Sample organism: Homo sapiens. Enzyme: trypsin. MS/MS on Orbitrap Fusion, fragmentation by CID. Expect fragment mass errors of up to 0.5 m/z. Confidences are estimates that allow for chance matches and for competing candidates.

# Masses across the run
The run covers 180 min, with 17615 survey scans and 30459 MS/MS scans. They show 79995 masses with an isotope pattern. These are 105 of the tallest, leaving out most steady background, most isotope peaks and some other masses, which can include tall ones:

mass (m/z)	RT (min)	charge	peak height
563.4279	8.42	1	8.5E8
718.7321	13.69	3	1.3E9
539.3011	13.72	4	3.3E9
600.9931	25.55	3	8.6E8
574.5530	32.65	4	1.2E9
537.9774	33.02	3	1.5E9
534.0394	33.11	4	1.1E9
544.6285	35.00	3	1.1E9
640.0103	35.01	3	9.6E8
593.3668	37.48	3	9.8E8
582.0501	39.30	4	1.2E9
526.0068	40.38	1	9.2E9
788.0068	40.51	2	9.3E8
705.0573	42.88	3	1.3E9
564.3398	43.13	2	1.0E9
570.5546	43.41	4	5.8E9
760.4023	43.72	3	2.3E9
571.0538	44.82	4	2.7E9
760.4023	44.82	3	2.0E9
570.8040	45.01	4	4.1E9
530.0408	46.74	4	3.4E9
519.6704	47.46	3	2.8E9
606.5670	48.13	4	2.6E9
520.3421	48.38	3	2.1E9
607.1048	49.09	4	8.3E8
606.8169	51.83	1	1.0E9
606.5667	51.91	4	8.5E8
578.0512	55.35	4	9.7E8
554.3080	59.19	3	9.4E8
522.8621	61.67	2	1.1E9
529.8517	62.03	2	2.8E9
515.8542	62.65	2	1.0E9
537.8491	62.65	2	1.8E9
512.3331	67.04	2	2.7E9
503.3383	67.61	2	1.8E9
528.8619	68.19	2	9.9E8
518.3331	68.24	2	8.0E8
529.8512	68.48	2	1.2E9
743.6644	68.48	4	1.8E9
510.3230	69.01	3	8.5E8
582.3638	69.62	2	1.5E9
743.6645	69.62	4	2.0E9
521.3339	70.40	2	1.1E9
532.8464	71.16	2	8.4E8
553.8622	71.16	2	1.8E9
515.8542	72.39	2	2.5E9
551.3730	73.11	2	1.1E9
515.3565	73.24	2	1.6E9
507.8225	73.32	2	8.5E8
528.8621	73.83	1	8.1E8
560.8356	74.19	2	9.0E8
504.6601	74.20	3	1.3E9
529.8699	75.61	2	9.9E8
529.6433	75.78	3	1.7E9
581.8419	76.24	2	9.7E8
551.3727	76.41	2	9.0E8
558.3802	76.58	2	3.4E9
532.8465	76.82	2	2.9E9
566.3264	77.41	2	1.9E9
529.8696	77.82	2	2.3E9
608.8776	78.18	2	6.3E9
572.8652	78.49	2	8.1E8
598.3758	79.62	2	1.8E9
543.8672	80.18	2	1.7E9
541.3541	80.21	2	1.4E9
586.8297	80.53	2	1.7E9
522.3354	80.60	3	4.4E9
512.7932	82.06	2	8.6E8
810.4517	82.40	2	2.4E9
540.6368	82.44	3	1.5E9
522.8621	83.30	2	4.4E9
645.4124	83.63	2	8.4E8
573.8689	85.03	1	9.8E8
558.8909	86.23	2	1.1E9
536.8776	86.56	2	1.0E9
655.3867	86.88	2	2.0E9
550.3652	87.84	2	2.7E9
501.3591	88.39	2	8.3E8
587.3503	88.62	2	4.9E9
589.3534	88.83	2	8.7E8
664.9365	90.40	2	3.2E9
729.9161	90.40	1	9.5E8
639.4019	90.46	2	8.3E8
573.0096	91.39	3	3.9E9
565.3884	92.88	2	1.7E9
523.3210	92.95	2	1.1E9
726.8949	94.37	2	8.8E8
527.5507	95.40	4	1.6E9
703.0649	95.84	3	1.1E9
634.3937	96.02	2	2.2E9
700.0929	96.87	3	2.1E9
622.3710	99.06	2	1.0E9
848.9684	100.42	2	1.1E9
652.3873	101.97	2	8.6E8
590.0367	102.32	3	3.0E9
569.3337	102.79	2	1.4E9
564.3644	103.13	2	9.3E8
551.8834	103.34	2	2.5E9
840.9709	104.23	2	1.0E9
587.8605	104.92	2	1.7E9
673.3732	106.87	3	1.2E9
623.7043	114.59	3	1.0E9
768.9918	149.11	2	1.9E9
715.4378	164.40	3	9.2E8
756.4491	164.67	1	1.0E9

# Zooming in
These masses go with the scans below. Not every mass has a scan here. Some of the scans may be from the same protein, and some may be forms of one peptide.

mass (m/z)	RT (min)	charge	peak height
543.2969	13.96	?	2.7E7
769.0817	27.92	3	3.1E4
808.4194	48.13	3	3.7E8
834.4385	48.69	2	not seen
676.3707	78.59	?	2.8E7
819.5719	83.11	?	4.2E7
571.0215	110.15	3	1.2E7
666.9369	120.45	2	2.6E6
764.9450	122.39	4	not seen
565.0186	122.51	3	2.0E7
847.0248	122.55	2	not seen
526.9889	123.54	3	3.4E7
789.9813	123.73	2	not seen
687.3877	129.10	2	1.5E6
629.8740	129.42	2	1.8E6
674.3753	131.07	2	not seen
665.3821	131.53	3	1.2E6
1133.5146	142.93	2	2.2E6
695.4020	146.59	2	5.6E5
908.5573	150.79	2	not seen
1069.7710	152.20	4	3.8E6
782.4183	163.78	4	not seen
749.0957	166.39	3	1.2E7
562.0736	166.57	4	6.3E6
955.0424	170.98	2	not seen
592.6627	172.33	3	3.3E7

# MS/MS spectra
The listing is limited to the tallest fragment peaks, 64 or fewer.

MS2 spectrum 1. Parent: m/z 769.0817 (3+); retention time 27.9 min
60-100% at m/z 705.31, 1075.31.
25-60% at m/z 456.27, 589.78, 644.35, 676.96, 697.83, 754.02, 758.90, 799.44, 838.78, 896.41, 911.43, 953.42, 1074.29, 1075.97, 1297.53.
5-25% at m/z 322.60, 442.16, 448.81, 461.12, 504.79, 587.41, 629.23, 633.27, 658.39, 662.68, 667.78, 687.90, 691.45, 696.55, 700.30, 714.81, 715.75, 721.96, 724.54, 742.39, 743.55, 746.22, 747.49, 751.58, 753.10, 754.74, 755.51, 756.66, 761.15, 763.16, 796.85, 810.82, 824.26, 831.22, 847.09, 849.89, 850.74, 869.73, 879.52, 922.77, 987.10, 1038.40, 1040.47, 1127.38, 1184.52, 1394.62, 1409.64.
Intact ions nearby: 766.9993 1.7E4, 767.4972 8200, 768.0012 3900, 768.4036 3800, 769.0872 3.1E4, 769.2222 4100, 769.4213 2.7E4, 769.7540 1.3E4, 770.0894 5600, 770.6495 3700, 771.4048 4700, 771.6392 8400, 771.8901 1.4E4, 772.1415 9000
Fragment assignments:
322.60: b2++
448.81: y10++
456.27: b5++
461.12: y5
504.79: b6++
587.41: b1
589.78: b8++
629.23: y7
633.27: b9++
644.35: b2
667.78: b10-H2O++
676.96: b10++
696.55: b11-H2O++
697.83: y16++
705.31: b11++
754.02: b12++
763.16: parent-H2O+++
799.44: y9
831.22: y19++
838.78: b14++
896.41: y10
911.43: b5
953.42: y11
987.10: b18++
1040.47: y12
1127.38: y13
1184.52: y14
1297.53: y15
1394.62: y16
1409.64: b11
Peptide matches:
  [TMT6plex]-K[TMT6plex]GPP[Oxidation]GPP[Oxidation]GSSGPP[Oxidation]GPAGATGR - 0.70
  something else - 0.30
Source protein: Collagen alpha-4(IV) chain (COL4A4, P53420), if the peptide is right

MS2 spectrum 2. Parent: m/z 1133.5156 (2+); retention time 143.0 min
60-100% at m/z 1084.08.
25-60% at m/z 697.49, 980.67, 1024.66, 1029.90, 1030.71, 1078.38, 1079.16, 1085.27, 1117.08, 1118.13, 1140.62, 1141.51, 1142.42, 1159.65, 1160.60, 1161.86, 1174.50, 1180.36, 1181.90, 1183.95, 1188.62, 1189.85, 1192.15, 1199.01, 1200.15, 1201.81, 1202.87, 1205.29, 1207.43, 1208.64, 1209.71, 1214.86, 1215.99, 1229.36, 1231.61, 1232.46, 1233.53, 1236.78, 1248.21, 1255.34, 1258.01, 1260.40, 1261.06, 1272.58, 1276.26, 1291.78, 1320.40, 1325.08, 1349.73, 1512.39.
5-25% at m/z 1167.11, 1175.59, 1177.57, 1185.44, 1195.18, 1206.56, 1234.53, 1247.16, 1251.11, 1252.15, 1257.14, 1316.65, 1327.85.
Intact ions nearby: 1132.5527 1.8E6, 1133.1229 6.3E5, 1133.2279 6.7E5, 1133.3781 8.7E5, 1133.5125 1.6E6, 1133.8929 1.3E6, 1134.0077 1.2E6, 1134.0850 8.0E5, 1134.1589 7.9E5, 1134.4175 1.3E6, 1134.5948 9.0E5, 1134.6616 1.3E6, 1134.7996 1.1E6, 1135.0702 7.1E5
Fragment assignments: no assignments
Peptide matches: none found

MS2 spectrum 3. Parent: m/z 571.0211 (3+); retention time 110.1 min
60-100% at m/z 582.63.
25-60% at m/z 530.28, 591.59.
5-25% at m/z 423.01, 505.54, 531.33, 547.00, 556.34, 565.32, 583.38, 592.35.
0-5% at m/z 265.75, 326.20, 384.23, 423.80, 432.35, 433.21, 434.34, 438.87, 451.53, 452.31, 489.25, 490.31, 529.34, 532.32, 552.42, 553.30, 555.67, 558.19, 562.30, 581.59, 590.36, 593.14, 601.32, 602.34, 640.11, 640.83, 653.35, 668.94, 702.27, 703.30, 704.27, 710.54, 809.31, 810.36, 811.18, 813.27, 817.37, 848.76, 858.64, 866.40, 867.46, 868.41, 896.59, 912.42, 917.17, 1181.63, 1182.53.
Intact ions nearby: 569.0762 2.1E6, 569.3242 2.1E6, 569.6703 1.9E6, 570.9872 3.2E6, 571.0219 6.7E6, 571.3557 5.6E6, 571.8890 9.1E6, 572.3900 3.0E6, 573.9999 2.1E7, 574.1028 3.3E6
Fragment assignments:
265.75: y3++
433.21: y2
530.28: y3
547.00: b10-H2O++
582.63: b11-H2O++
591.59: b11++
601.32: y4
702.27: y5
1181.63: b11
1182.53: b11 13C
Peptide matches:
  [TMT6plex]-VGPVSAVGLTAPGK[TMT6plex] - 0.99
Source protein: Tenascin-X (TNXB, P22105)

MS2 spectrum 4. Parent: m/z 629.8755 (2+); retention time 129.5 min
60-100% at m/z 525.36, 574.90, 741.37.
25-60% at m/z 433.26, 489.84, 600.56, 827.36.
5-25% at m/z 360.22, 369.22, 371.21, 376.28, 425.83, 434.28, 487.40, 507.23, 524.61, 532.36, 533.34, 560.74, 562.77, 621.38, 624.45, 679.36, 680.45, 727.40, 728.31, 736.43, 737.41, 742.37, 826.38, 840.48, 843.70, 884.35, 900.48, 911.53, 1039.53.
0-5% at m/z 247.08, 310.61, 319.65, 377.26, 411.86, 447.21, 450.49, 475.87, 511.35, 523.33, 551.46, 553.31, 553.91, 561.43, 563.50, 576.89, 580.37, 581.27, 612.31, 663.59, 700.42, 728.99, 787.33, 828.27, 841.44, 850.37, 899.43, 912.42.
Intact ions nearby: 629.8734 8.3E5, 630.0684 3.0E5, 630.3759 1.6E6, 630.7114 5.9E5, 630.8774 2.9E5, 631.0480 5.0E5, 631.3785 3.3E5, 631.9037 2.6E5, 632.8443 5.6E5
Fragment assignments:
247.08: b2
360.22: b3
376.28: y1
433.26: y2
450.49: y6++
523.33: b4
532.36: y3
580.37: b5
679.36: y4
727.40: b6
736.43: y5
826.38: b7
899.43: y6
Peptide matches:
  FVLYGFVGK[TMT6plex] - 0.99
Source protein: Tenascin-X (TNXB, P22105)

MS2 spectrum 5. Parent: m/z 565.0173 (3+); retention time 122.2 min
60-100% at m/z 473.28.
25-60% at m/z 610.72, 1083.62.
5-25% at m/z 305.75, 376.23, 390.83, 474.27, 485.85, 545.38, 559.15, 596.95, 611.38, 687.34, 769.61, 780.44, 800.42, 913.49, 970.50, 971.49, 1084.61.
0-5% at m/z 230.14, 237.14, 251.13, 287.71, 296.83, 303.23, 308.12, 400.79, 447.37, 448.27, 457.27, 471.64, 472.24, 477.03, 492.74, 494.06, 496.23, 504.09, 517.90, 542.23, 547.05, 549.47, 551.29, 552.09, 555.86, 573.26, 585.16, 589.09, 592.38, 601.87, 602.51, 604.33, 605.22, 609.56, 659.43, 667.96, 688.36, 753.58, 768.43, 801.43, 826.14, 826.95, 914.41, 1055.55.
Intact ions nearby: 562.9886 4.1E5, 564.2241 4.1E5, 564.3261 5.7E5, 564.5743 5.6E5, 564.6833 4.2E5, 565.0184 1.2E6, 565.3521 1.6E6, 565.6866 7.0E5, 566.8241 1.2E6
Fragment assignments:
305.75: y3++
376.23: y1
390.83: y5++
400.79: b5++
447.37: y6++
457.27: b6++
472.24: b2
473.28: y2
474.27: y2 13C
485.85: b7++
542.23: b8++
545.38: a3
559.15: parent-H2O+++
592.38: y3-H2O
610.72: b9++
611.38: y9++
667.96: y10++
687.34: b4
688.36: b4 13C
780.44: y5
800.42: b5
801.43: b5 13C
913.49: b6
914.41: b6 13C
970.50: b7
971.49: b7 13C
1083.62: b8
1084.61: b8 13C
Peptide matches:
  [TMT6plex]-ELTNLLGLHPK[TMT6plex] - 0.99
Source protein: Utrophin (UTRN, P46939)

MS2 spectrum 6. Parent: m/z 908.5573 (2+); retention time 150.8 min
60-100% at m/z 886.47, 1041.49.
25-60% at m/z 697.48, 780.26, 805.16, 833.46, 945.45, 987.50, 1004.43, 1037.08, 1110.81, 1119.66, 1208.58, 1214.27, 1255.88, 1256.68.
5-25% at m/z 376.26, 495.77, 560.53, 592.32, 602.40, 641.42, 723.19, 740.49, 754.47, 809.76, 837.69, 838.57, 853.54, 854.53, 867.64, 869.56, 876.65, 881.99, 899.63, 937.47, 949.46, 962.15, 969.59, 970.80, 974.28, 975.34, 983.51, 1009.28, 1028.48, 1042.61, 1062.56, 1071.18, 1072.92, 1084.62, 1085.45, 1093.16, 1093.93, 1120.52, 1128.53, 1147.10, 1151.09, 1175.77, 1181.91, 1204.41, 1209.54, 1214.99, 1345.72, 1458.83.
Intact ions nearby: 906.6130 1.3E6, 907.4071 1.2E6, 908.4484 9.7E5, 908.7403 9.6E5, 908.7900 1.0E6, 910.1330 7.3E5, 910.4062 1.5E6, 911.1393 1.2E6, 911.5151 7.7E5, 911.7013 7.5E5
Fragment assignments:
641.42: b4
697.48: y6
754.47: b5
867.64: b6
899.63: parent-H2O++
949.46: y8
1004.43: b7
1062.56: y9
1119.66: b8
1120.52: b8 13C
1175.77: y10
1345.72: y12
1458.83: y13
Peptide matches:
  [TMT6plex]-QLGLLLHDAIQIPR - 0.99
Source protein: Utrophin (UTRN, P46939)

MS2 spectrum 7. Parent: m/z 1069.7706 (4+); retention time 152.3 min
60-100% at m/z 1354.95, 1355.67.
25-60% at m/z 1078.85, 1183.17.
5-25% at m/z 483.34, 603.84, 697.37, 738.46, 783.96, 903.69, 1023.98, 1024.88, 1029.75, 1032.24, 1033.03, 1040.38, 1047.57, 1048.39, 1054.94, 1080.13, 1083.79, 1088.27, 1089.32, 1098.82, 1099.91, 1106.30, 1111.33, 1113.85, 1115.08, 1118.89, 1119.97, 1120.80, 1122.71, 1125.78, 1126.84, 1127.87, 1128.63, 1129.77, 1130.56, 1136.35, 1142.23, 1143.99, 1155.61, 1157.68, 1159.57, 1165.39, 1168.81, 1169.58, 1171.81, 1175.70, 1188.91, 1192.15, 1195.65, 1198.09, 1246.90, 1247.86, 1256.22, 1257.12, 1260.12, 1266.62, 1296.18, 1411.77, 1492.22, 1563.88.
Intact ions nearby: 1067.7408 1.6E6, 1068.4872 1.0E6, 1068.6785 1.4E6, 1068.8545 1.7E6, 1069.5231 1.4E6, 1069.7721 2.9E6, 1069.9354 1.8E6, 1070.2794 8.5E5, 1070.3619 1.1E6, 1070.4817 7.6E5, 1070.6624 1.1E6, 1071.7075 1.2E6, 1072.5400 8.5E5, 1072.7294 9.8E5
Fragment assignments:
483.34: b7++
603.84: b10++
1033.03: y16++
1078.85: b8
1106.30: b19++
1354.95: y22++
1411.77: y23++
1563.88: y26++
Peptide matches:
  [TMT6plex]-AHNQDLGLAGSC[Carbamidomethyl]LPVFSTLPFAYC[Carbamidomethyl]N[Deamidated]IHQVC[Carbamidomethyl]HYAQR picked at isotope +1 - 0.35
  [TMT6plex]-AHNQDLGLAGSC[Carbamidomethyl]LPVFSTLPFAYC[Carbamidomethyl]NIHQVC[Carbamidomethyl]HYAQ[Deamidated]R picked at isotope +1 - 0.05
  [TMT6plex]-AHNQDLGLAGSC[Carbamidomethyl]LPVFSTLPFAYC[Carbamidomethyl]NIHQVC[Carbamidomethyl]HYAQR picked at isotope +2 - 0.05
  [TMT6plex]-AHNQDLGLAGSC[Carbamidomethyl]LPVFSTLPFAYC[Carbamidomethyl]NIHQ[Deamidated]VC[Carbamidomethyl]HYAQR picked at isotope +1 - 0.05
  something else - 0.50
The 1 Da shift has two readings: isotope or deamidation.
Source protein: Collagen alpha-4(IV) chain (COL4A4, P53420), if the peptide is right

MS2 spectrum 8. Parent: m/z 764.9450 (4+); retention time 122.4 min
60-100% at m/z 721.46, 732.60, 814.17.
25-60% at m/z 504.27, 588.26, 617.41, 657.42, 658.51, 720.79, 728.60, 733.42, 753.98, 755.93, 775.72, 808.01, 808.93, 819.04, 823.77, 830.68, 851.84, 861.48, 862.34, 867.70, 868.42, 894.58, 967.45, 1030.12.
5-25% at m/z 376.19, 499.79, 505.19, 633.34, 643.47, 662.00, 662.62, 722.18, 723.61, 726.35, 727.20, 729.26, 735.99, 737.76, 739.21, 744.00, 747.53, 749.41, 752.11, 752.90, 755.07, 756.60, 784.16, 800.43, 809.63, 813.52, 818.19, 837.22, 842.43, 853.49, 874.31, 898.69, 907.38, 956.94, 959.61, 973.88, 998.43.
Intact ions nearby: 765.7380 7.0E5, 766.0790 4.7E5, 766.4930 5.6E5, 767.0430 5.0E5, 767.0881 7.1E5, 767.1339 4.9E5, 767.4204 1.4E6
Fragment assignments:
376.19: y1
504.27: y2
588.26: b3
617.41: y3
732.60: y4
733.42: y4 13C
808.93: y12++
814.17: b18+++
818.19: b11++
861.48: y5
862.34: y5 13C
867.70: b12++
894.58: b20+++
973.88: b14++
998.43: y6
1030.12: b15++
Peptide matches:
  [TMT6plex]-NMLPSTPLK[TMT6plex]PPVPN[Deamidated]LHEDIQK[TMT6plex] - 0.65
  [TMT6plex]-NMLPSTPLK[TMT6plex]PPVPNLHEDIQK[TMT6plex] picked at isotope +1 - 0.15
  [TMT6plex]-N[Deamidated]MLPSTPLK[TMT6plex]PPVPNLHEDIQK[TMT6plex] - 0.10
Source protein: Protein transport protein Sec24A (SEC24A, O95486)

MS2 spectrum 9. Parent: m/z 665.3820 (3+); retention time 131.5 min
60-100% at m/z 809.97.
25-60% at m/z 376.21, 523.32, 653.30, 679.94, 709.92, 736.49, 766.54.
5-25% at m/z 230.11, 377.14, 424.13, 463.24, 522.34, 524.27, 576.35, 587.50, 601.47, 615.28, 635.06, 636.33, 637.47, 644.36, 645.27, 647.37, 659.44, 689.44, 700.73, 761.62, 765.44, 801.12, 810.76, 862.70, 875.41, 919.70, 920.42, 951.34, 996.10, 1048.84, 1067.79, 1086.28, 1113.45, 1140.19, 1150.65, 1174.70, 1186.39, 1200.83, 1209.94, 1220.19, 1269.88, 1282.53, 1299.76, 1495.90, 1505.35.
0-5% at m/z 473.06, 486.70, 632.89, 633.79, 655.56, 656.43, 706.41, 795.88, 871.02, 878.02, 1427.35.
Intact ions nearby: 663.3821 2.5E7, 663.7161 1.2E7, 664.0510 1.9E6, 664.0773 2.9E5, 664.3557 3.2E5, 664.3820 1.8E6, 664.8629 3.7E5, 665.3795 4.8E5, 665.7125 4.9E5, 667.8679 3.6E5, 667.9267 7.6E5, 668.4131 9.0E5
Fragment assignments:
376.21: y1
486.70: b6++
522.34: b7++
523.32: y2
524.27: y2 13C
615.28: b8++
636.33: y3
637.47: y3 13C
644.36: b3-H2O
659.44: parent-H2O+++
679.94: b9++
736.49: b10++
765.44: y4
801.12: b11-H2O++ or y11-NH3++
875.41: b5
951.34: y5
Peptide matches:
  [TMT6plex]-FRENVPAWEIFK[TMT6plex] - 0.99
Source protein: RNA helicase aquarius (AQR, O60306)

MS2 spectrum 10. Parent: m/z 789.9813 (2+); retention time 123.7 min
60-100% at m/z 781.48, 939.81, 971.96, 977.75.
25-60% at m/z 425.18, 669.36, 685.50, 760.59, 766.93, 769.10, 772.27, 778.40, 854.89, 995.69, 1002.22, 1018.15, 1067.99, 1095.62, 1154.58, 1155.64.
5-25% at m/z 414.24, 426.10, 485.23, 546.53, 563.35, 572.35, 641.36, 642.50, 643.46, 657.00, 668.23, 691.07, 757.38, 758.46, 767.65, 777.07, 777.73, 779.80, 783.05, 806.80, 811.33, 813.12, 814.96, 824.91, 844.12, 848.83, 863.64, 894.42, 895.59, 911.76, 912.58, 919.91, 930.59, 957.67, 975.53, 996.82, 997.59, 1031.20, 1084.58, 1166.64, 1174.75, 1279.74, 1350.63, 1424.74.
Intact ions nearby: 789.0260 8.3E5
Fragment assignments:
414.24: b2
425.18: y3
426.10: y3 13C
485.23: b3
572.35: b4
668.23: y5
685.50: b5
894.42: y7
911.76: b7
1154.58: b9
Peptide matches:
  [TMT6plex]-ALASILLQDHIR - 0.90
Source protein: Atlastin-3 (ATL3, Q6DD88)

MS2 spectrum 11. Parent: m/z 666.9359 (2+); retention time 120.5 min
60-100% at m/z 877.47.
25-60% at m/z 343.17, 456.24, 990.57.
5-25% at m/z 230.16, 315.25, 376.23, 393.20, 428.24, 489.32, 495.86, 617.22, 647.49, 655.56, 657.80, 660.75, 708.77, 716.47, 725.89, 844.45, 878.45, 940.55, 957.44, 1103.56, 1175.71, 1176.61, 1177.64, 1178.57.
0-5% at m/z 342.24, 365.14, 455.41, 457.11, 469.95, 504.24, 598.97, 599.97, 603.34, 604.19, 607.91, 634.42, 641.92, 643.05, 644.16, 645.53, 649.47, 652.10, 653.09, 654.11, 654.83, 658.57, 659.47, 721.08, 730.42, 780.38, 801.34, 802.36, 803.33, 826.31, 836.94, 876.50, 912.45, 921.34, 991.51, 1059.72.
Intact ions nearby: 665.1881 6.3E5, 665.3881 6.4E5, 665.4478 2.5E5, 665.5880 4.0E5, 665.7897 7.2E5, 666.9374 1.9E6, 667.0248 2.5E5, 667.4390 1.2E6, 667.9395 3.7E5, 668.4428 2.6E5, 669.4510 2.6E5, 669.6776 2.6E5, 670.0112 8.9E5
Fragment assignments:
315.25: a1
343.17: b1
376.23: y1
428.24: a2
456.24: b2
457.11: b2 13C
489.32: y2
495.86: y6++
617.22: y3
716.47: b4
780.38: y4
844.45: b5
877.47: y5
878.45: y5 13C
940.55: b6-NH3
957.44: b6
990.57: y6
991.51: y6 13C
Peptide matches:
  [TMT6plex]-ILPYQLK[TMT6plex] - 0.99
Source protein: Protein phosphatase 1 regulatory subunit 21 (PPP1R21, Q6ZMI0)

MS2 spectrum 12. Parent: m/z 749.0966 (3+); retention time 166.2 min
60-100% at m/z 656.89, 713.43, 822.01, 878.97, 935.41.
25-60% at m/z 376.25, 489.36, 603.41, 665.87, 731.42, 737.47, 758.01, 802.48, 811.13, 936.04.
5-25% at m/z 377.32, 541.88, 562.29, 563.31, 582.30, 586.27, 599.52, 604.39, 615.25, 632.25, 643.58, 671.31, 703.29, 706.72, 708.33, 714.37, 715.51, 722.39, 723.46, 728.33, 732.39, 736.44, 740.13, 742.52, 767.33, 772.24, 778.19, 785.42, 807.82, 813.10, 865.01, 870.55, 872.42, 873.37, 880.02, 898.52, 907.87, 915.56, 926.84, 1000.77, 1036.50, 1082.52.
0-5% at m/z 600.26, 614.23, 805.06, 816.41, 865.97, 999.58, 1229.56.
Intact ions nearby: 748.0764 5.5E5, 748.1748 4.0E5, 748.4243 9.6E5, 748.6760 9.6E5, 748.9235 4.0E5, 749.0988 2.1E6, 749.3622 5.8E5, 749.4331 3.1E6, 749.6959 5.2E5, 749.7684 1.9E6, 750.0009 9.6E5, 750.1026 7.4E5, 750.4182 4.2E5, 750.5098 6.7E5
Fragment assignments:
376.25: y1
377.32: y1 13C
489.36: y2
541.88: b7++
582.30: y8++
603.41: y3
604.39: y3 13C
615.25: b8++
656.89: b9-H2O++
665.87: b9++
713.43: y10++ or y4-H2O
722.39: b10++
731.42: y4
732.39: y4 13C
758.01: b11++
785.42: y5-NH3
802.48: y5
822.01: b12++
878.97: b13++
898.52: y6-NH3
915.56: y6
935.41: b14++
999.58: y7-NH3
1082.52: b7
1229.56: b8
Peptide matches:
  [TMT6plex]-HPQLDYVFTLAQNLK[TMT6plex] - 0.99
Source protein: Utrophin (UTRN, P46939)

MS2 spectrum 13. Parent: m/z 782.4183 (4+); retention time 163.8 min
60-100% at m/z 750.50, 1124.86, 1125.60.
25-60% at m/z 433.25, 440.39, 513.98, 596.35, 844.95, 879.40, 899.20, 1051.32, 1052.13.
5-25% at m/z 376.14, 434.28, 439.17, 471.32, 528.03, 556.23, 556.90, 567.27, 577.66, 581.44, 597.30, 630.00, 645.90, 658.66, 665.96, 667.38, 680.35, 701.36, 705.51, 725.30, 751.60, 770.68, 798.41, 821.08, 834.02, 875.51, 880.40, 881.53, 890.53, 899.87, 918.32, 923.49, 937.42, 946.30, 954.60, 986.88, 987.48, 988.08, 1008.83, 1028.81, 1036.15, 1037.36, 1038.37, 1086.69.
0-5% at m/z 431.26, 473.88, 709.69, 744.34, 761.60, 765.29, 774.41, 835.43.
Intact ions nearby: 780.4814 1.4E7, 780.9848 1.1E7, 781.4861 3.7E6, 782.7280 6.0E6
Fragment assignments:
376.14: y1
433.25: y2
434.28: y2 13C
440.39: y6++
471.32: b3
513.98: y7++
596.35: y3
597.30: y3 13C
667.38: y4
774.41: y13++
879.40: y6
890.53: y15-H2O++
899.20: y15++
923.49: b9-H2O or b18++
987.48: b20++
1051.32: b21++
1124.86: b22++
Peptide matches:
  [TMT6plex]-LGALSGAAALGFASYGAHGAQFPDAYGK[TMT6plex] - 0.99
Source protein: Transmembrane protein 256 (TMEM256, Q8N2U0)

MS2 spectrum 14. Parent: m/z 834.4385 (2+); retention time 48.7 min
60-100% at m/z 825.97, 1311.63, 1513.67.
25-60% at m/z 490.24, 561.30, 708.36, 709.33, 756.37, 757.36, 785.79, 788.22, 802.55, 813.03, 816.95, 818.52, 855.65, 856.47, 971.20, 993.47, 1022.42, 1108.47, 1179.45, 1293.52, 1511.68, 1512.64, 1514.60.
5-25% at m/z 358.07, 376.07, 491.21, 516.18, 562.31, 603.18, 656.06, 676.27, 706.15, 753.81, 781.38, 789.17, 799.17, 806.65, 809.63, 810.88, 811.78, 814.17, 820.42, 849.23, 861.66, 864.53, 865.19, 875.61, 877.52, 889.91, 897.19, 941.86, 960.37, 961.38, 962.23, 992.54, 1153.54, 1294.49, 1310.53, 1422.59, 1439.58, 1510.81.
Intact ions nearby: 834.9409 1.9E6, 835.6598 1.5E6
Fragment assignments:
376.07: y1
490.24: y2
491.21: y2 13C
516.18: b3
561.30: y3
656.06: y9++
676.27: b4
708.36: y4
960.37: b6
992.54: y6
1293.52: y9-NH3
1294.49: y9-NH3 13C
1310.53: y9
Peptide matches:
  [TMT6plex]-QGTC[Carbamidomethyl]HFFANK[TMT6plex] - 0.99
Source protein: Collagen alpha-4(IV) chain (COL4A4, P53420)

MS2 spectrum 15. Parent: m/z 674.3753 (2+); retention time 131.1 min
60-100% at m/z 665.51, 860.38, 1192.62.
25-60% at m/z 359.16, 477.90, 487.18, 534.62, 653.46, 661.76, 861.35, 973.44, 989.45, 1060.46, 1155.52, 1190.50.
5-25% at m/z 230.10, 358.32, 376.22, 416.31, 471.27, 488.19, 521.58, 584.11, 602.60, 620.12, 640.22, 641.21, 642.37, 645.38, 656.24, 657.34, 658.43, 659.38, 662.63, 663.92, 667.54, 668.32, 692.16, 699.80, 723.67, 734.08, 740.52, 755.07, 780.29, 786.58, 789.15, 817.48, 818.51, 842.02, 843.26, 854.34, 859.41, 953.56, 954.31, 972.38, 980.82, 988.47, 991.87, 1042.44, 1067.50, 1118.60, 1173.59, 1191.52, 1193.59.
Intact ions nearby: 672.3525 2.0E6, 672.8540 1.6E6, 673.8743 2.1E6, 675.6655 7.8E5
Fragment assignments: no assignments
Peptide matches: unidentified

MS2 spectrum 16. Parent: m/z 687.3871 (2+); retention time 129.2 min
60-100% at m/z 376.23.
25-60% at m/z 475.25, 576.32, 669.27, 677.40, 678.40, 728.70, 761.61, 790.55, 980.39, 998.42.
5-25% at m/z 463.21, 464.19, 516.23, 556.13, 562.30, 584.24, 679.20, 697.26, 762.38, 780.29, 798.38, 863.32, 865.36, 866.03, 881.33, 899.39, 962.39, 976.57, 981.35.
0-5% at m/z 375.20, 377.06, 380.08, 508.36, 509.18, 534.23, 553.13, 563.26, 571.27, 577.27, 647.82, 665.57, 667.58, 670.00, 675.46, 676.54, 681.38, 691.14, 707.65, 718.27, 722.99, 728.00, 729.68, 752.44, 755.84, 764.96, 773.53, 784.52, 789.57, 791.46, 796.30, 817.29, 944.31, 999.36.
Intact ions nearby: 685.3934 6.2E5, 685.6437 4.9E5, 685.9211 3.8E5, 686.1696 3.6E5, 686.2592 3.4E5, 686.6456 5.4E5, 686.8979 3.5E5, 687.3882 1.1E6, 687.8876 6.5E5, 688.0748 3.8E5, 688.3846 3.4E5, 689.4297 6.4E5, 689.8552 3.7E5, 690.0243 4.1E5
Fragment assignments:
376.23: y1
377.06: y1 13C
380.08: b3-H2O
475.25: y2
562.30: y7++
576.32: y3
577.27: y3 13C
584.24: b4
669.27: a5
677.40: y4
697.26: b5
780.29: b6-H2O
790.55: y5
791.46: y5 13C
798.38: b6
881.33: b7-H2O
899.39: b7
976.57: y6
980.39: b8-H2O
981.35: b8-H2O 13C
998.42: b8
999.36: b8 13C
Peptide matches:
  YSFWLTTVK[TMT6plex] - 0.99
Source protein: Collagen alpha-4(IV) chain (COL4A4, P53420)

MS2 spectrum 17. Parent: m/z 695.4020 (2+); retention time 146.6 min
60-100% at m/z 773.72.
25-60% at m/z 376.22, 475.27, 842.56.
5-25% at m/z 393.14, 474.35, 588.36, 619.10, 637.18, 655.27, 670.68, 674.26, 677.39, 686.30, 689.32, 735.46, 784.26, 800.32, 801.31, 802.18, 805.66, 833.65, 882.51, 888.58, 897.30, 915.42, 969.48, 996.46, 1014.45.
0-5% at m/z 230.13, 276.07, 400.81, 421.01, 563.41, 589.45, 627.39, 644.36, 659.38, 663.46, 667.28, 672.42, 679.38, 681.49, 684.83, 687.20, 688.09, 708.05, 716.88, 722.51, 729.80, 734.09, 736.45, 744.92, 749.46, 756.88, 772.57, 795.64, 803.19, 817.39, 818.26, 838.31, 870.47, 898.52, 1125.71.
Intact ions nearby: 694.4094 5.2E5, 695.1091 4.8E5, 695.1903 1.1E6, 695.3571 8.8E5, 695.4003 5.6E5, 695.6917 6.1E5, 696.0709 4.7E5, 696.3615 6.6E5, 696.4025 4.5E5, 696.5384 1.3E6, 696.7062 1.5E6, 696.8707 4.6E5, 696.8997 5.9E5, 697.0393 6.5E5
Fragment assignments:
376.22: y1
393.14: a4
421.01: b4
475.27: y2
563.41: y8++
588.36: y3
589.45: y3 13C
637.18: b6-H2O
655.27: b6
686.30: parent-H2O++
735.46: y4
736.45: y4 13C
784.26: b7-H2O
882.51: y5
897.30: b8-H2O
915.42: b8
969.48: y6
996.46: b9-H2O
1014.45: b9
1125.71: y8
Peptide matches:
  TYGVSFFLVK[TMT6plex] - 0.99
Source protein: Talin-1 (TLN1, Q9Y490) (or a close relative)

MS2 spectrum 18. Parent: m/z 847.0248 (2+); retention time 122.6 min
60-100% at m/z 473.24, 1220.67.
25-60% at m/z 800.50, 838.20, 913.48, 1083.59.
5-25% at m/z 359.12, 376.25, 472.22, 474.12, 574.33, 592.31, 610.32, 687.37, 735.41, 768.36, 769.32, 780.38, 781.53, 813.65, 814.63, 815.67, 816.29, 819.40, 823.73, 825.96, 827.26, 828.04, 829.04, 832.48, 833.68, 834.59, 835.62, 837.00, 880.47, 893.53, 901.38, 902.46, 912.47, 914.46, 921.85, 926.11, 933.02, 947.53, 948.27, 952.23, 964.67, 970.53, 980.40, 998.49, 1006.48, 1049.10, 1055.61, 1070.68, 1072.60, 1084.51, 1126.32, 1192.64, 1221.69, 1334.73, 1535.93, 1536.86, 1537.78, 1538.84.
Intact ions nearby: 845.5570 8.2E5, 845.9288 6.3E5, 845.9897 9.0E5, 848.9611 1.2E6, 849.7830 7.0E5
Same neutral mass as scan 5, in a different charge state and at about the same time. The peaks in common include scan 5's b4, b5, b6, b7, b8, y1, y2 and y5.
Fragment assignments:
359.12: b1
376.25: y1
472.22: b2
473.24: y2
474.12: y2 13C
592.31: y3-H2O
610.32: y3
687.37: b4
780.38: y5
781.53: y5 13C
800.50: b5
838.20: parent-H2O++
893.53: y6
913.48: b6
914.46: b6 13C
970.53: b7
1006.48: y7
1055.61: a8
1083.59: b8
1084.51: b8 13C
1192.64: a9
1220.67: b9
1221.69: y9
1334.73: y10
Peptide matches:
  [TMT6plex]-ELTNLLGLHPK[TMT6plex] - 0.99
Source protein: Utrophin (UTRN, P46939)

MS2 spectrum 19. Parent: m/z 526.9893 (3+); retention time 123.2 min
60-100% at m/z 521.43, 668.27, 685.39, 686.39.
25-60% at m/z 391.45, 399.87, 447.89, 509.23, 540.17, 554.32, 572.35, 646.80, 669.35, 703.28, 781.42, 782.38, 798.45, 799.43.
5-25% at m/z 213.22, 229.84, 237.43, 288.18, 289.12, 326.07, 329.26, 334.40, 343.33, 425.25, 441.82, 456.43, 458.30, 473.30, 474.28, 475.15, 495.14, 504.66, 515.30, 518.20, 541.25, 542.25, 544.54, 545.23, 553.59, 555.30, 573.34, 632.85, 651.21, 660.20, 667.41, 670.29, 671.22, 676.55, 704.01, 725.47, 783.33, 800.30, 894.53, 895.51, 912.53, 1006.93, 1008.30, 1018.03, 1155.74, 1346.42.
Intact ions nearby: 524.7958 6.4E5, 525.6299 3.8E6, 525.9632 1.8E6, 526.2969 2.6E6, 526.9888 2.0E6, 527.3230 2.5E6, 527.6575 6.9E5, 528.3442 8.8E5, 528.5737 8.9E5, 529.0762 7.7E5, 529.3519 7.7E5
The same neutral mass as scan 10, in a different charge state. The peaks in common include scan 10's b4, b5, y3, y5 and y7.
Fragment assignments:
213.22: y3++
288.18: y2
343.33: b5++
391.45: y6++
399.87: b6++
425.25: y3
447.89: y7++
456.43: b7++
504.66: y8++
540.17: y4
541.25: y4 13C
554.32: b4-H2O
555.30: b4-H2O 13C
572.35: b4
646.80: b10++
651.21: y5-NH3
667.41: b5-H2O
668.27: y5
685.39: b5
703.28: b11++
781.42: y6
798.45: b6
894.53: y7
Peptide matches:
  [TMT6plex]-ALASILLQDHIR - 0.99
Source protein: Atlastin-3 (ATL3, Q6DD88)

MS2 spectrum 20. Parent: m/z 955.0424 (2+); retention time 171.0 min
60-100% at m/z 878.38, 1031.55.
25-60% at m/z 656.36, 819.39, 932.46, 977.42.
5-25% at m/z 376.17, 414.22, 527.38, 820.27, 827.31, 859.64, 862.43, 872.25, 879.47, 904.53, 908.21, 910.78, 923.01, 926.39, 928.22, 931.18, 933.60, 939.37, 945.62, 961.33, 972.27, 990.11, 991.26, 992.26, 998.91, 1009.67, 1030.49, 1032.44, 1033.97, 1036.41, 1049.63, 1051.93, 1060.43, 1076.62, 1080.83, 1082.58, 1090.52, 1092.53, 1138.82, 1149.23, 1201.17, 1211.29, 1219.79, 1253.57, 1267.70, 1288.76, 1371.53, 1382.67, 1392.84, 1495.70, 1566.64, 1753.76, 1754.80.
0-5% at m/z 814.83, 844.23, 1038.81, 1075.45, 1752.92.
Fragment assignments:
376.17: y1
414.22: b2
527.38: b3
656.36: b4
819.39: b5
820.27: b5 13C
878.38: y5
879.47: y5 13C
904.53: a6
932.46: b6
933.60: b6 13C
977.42: y6
1031.55: b7
1032.44: b7 13C
1090.52: y7
1253.57: y8
1288.76: b9
1382.67: y9
1495.70: y10
1566.64: y11
Peptide matches:
  [TMT6plex]-LALEYIVPC[Carbamidomethyl]MNK[TMT6plex] - 0.99
Source protein: Egl nine homolog 1 (EGLN1, Q9GZT9)

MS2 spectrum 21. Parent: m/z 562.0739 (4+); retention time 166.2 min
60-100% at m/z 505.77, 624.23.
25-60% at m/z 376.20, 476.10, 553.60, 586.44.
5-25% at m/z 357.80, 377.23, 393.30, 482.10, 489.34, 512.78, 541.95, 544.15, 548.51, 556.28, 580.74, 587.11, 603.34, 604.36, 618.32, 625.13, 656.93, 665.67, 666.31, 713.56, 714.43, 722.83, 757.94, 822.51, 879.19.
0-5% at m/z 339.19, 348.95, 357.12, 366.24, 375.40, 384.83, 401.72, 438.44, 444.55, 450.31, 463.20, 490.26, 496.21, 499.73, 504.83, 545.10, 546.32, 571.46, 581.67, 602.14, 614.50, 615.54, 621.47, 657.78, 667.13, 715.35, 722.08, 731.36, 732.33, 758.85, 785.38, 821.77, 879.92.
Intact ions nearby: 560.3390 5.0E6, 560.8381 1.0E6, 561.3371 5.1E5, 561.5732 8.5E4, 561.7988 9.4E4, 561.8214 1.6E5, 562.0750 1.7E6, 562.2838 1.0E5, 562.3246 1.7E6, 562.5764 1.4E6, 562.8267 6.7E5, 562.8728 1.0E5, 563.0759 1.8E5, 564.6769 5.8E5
The same neutral mass as scan 12, at another charge and at about the same time. Shared peaks include scan 12's b7++, b9++, b11++, b13++, y1, y2, y3 and y4.
Fragment assignments:
376.20: y1
377.23: y1 13C
489.34: y2
490.26: y2 13C
541.95: b7++
603.34: y3
604.36: y3 13C
656.93: b9-H2O++
665.67: b9++
713.56: y10++ or b10-H2O++
731.36: y4
732.33: y4 13C
757.94: b11++
879.19: b13++
Peptide matches:
  [TMT6plex]-HPQLDYVFTLAQNLK[TMT6plex] - 0.99
Source protein: Utrophin (UTRN, P46939)

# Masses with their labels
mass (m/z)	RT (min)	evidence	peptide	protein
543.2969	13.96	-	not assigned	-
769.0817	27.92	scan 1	[TMT6plex]-K[TMT6plex]GPP[Oxidation]GPP[Oxidation]GSSGPP[Oxidation]GPAGATGR (uncertain)	COL4A4, if the peptide is right
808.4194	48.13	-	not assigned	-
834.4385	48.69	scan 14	[TMT6plex]-QGTC[Carbamidomethyl]HFFANK[TMT6plex]	COL4A4
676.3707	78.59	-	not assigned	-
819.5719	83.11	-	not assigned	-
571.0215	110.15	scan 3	[TMT6plex]-VGPVSAVGLTAPGK[TMT6plex]	TNXB
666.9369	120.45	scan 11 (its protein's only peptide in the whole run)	[TMT6plex]-ILPYQLK[TMT6plex]	PPP1R21 (rests on one peptide)
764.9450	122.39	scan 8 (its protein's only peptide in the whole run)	[TMT6plex]-NMLPSTPLK[TMT6plex]PPVPN[Deamidated]LHEDIQK[TMT6plex] (modification uncertain)	SEC24A (rests on one peptide)
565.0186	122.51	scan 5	[TMT6plex]-ELTNLLGLHPK[TMT6plex]	UTRN
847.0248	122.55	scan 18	[TMT6plex]-ELTNLLGLHPK[TMT6plex]	UTRN
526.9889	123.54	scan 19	[TMT6plex]-ALASILLQDHIR	ATL3
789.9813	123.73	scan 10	[TMT6plex]-ALASILLQDHIR	ATL3
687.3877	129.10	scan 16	YSFWLTTVK[TMT6plex]	COL4A4
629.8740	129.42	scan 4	FVLYGFVGK[TMT6plex]	TNXB
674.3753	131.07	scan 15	not assigned	-
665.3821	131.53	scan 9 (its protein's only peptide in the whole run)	[TMT6plex]-FRENVPAWEIFK[TMT6plex]	AQR (rests on one peptide)
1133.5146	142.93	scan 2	not assigned	-
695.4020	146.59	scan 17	TYGVSFFLVK[TMT6plex]	TLN1 (or a close relative)
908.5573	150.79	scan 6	[TMT6plex]-QLGLLLHDAIQIPR	UTRN
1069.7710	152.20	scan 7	[TMT6plex]-AHNQDLGLAGSC[Carbamidomethyl]LPVFSTLPFAYC[Carbamidomethyl]N[Deamidated]IHQVC[Carbamidomethyl]HYAQR picked at isotope +1 (only a guess)	COL4A4, if the peptide is right
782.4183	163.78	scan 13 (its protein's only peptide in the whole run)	[TMT6plex]-LGALSGAAALGFASYGAHGAQFPDAYGK[TMT6plex]	TMEM256 (rests on one peptide)
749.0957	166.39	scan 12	[TMT6plex]-HPQLDYVFTLAQNLK[TMT6plex]	UTRN
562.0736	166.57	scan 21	[TMT6plex]-HPQLDYVFTLAQNLK[TMT6plex]	UTRN
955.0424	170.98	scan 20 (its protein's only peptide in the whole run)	[TMT6plex]-LALEYIVPC[Carbamidomethyl]MNK[TMT6plex]	EGLN1 (rests on one peptide)
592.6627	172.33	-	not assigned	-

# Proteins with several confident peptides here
- Scans 3 and 4: 2 peptides of Tenascin-X (TNXB, P22105). These scans cover residues 1128-1136 and 2271-2284 of its 4244 residues.
- Scans 5, 6, 12, 18 and 21: 3 peptides of Utrophin (UTRN, P46939). These scans cover residues 844-854, 2280-2294 and 2990-3003 of its 3433 residues.
- Scans 14 and 16: 2 peptides of Collagen alpha-4(IV) chain (COL4A4, P53420). These scans cover residues 1638-1656 of its 1690 residues. Scans 1 and 7 may belong here too.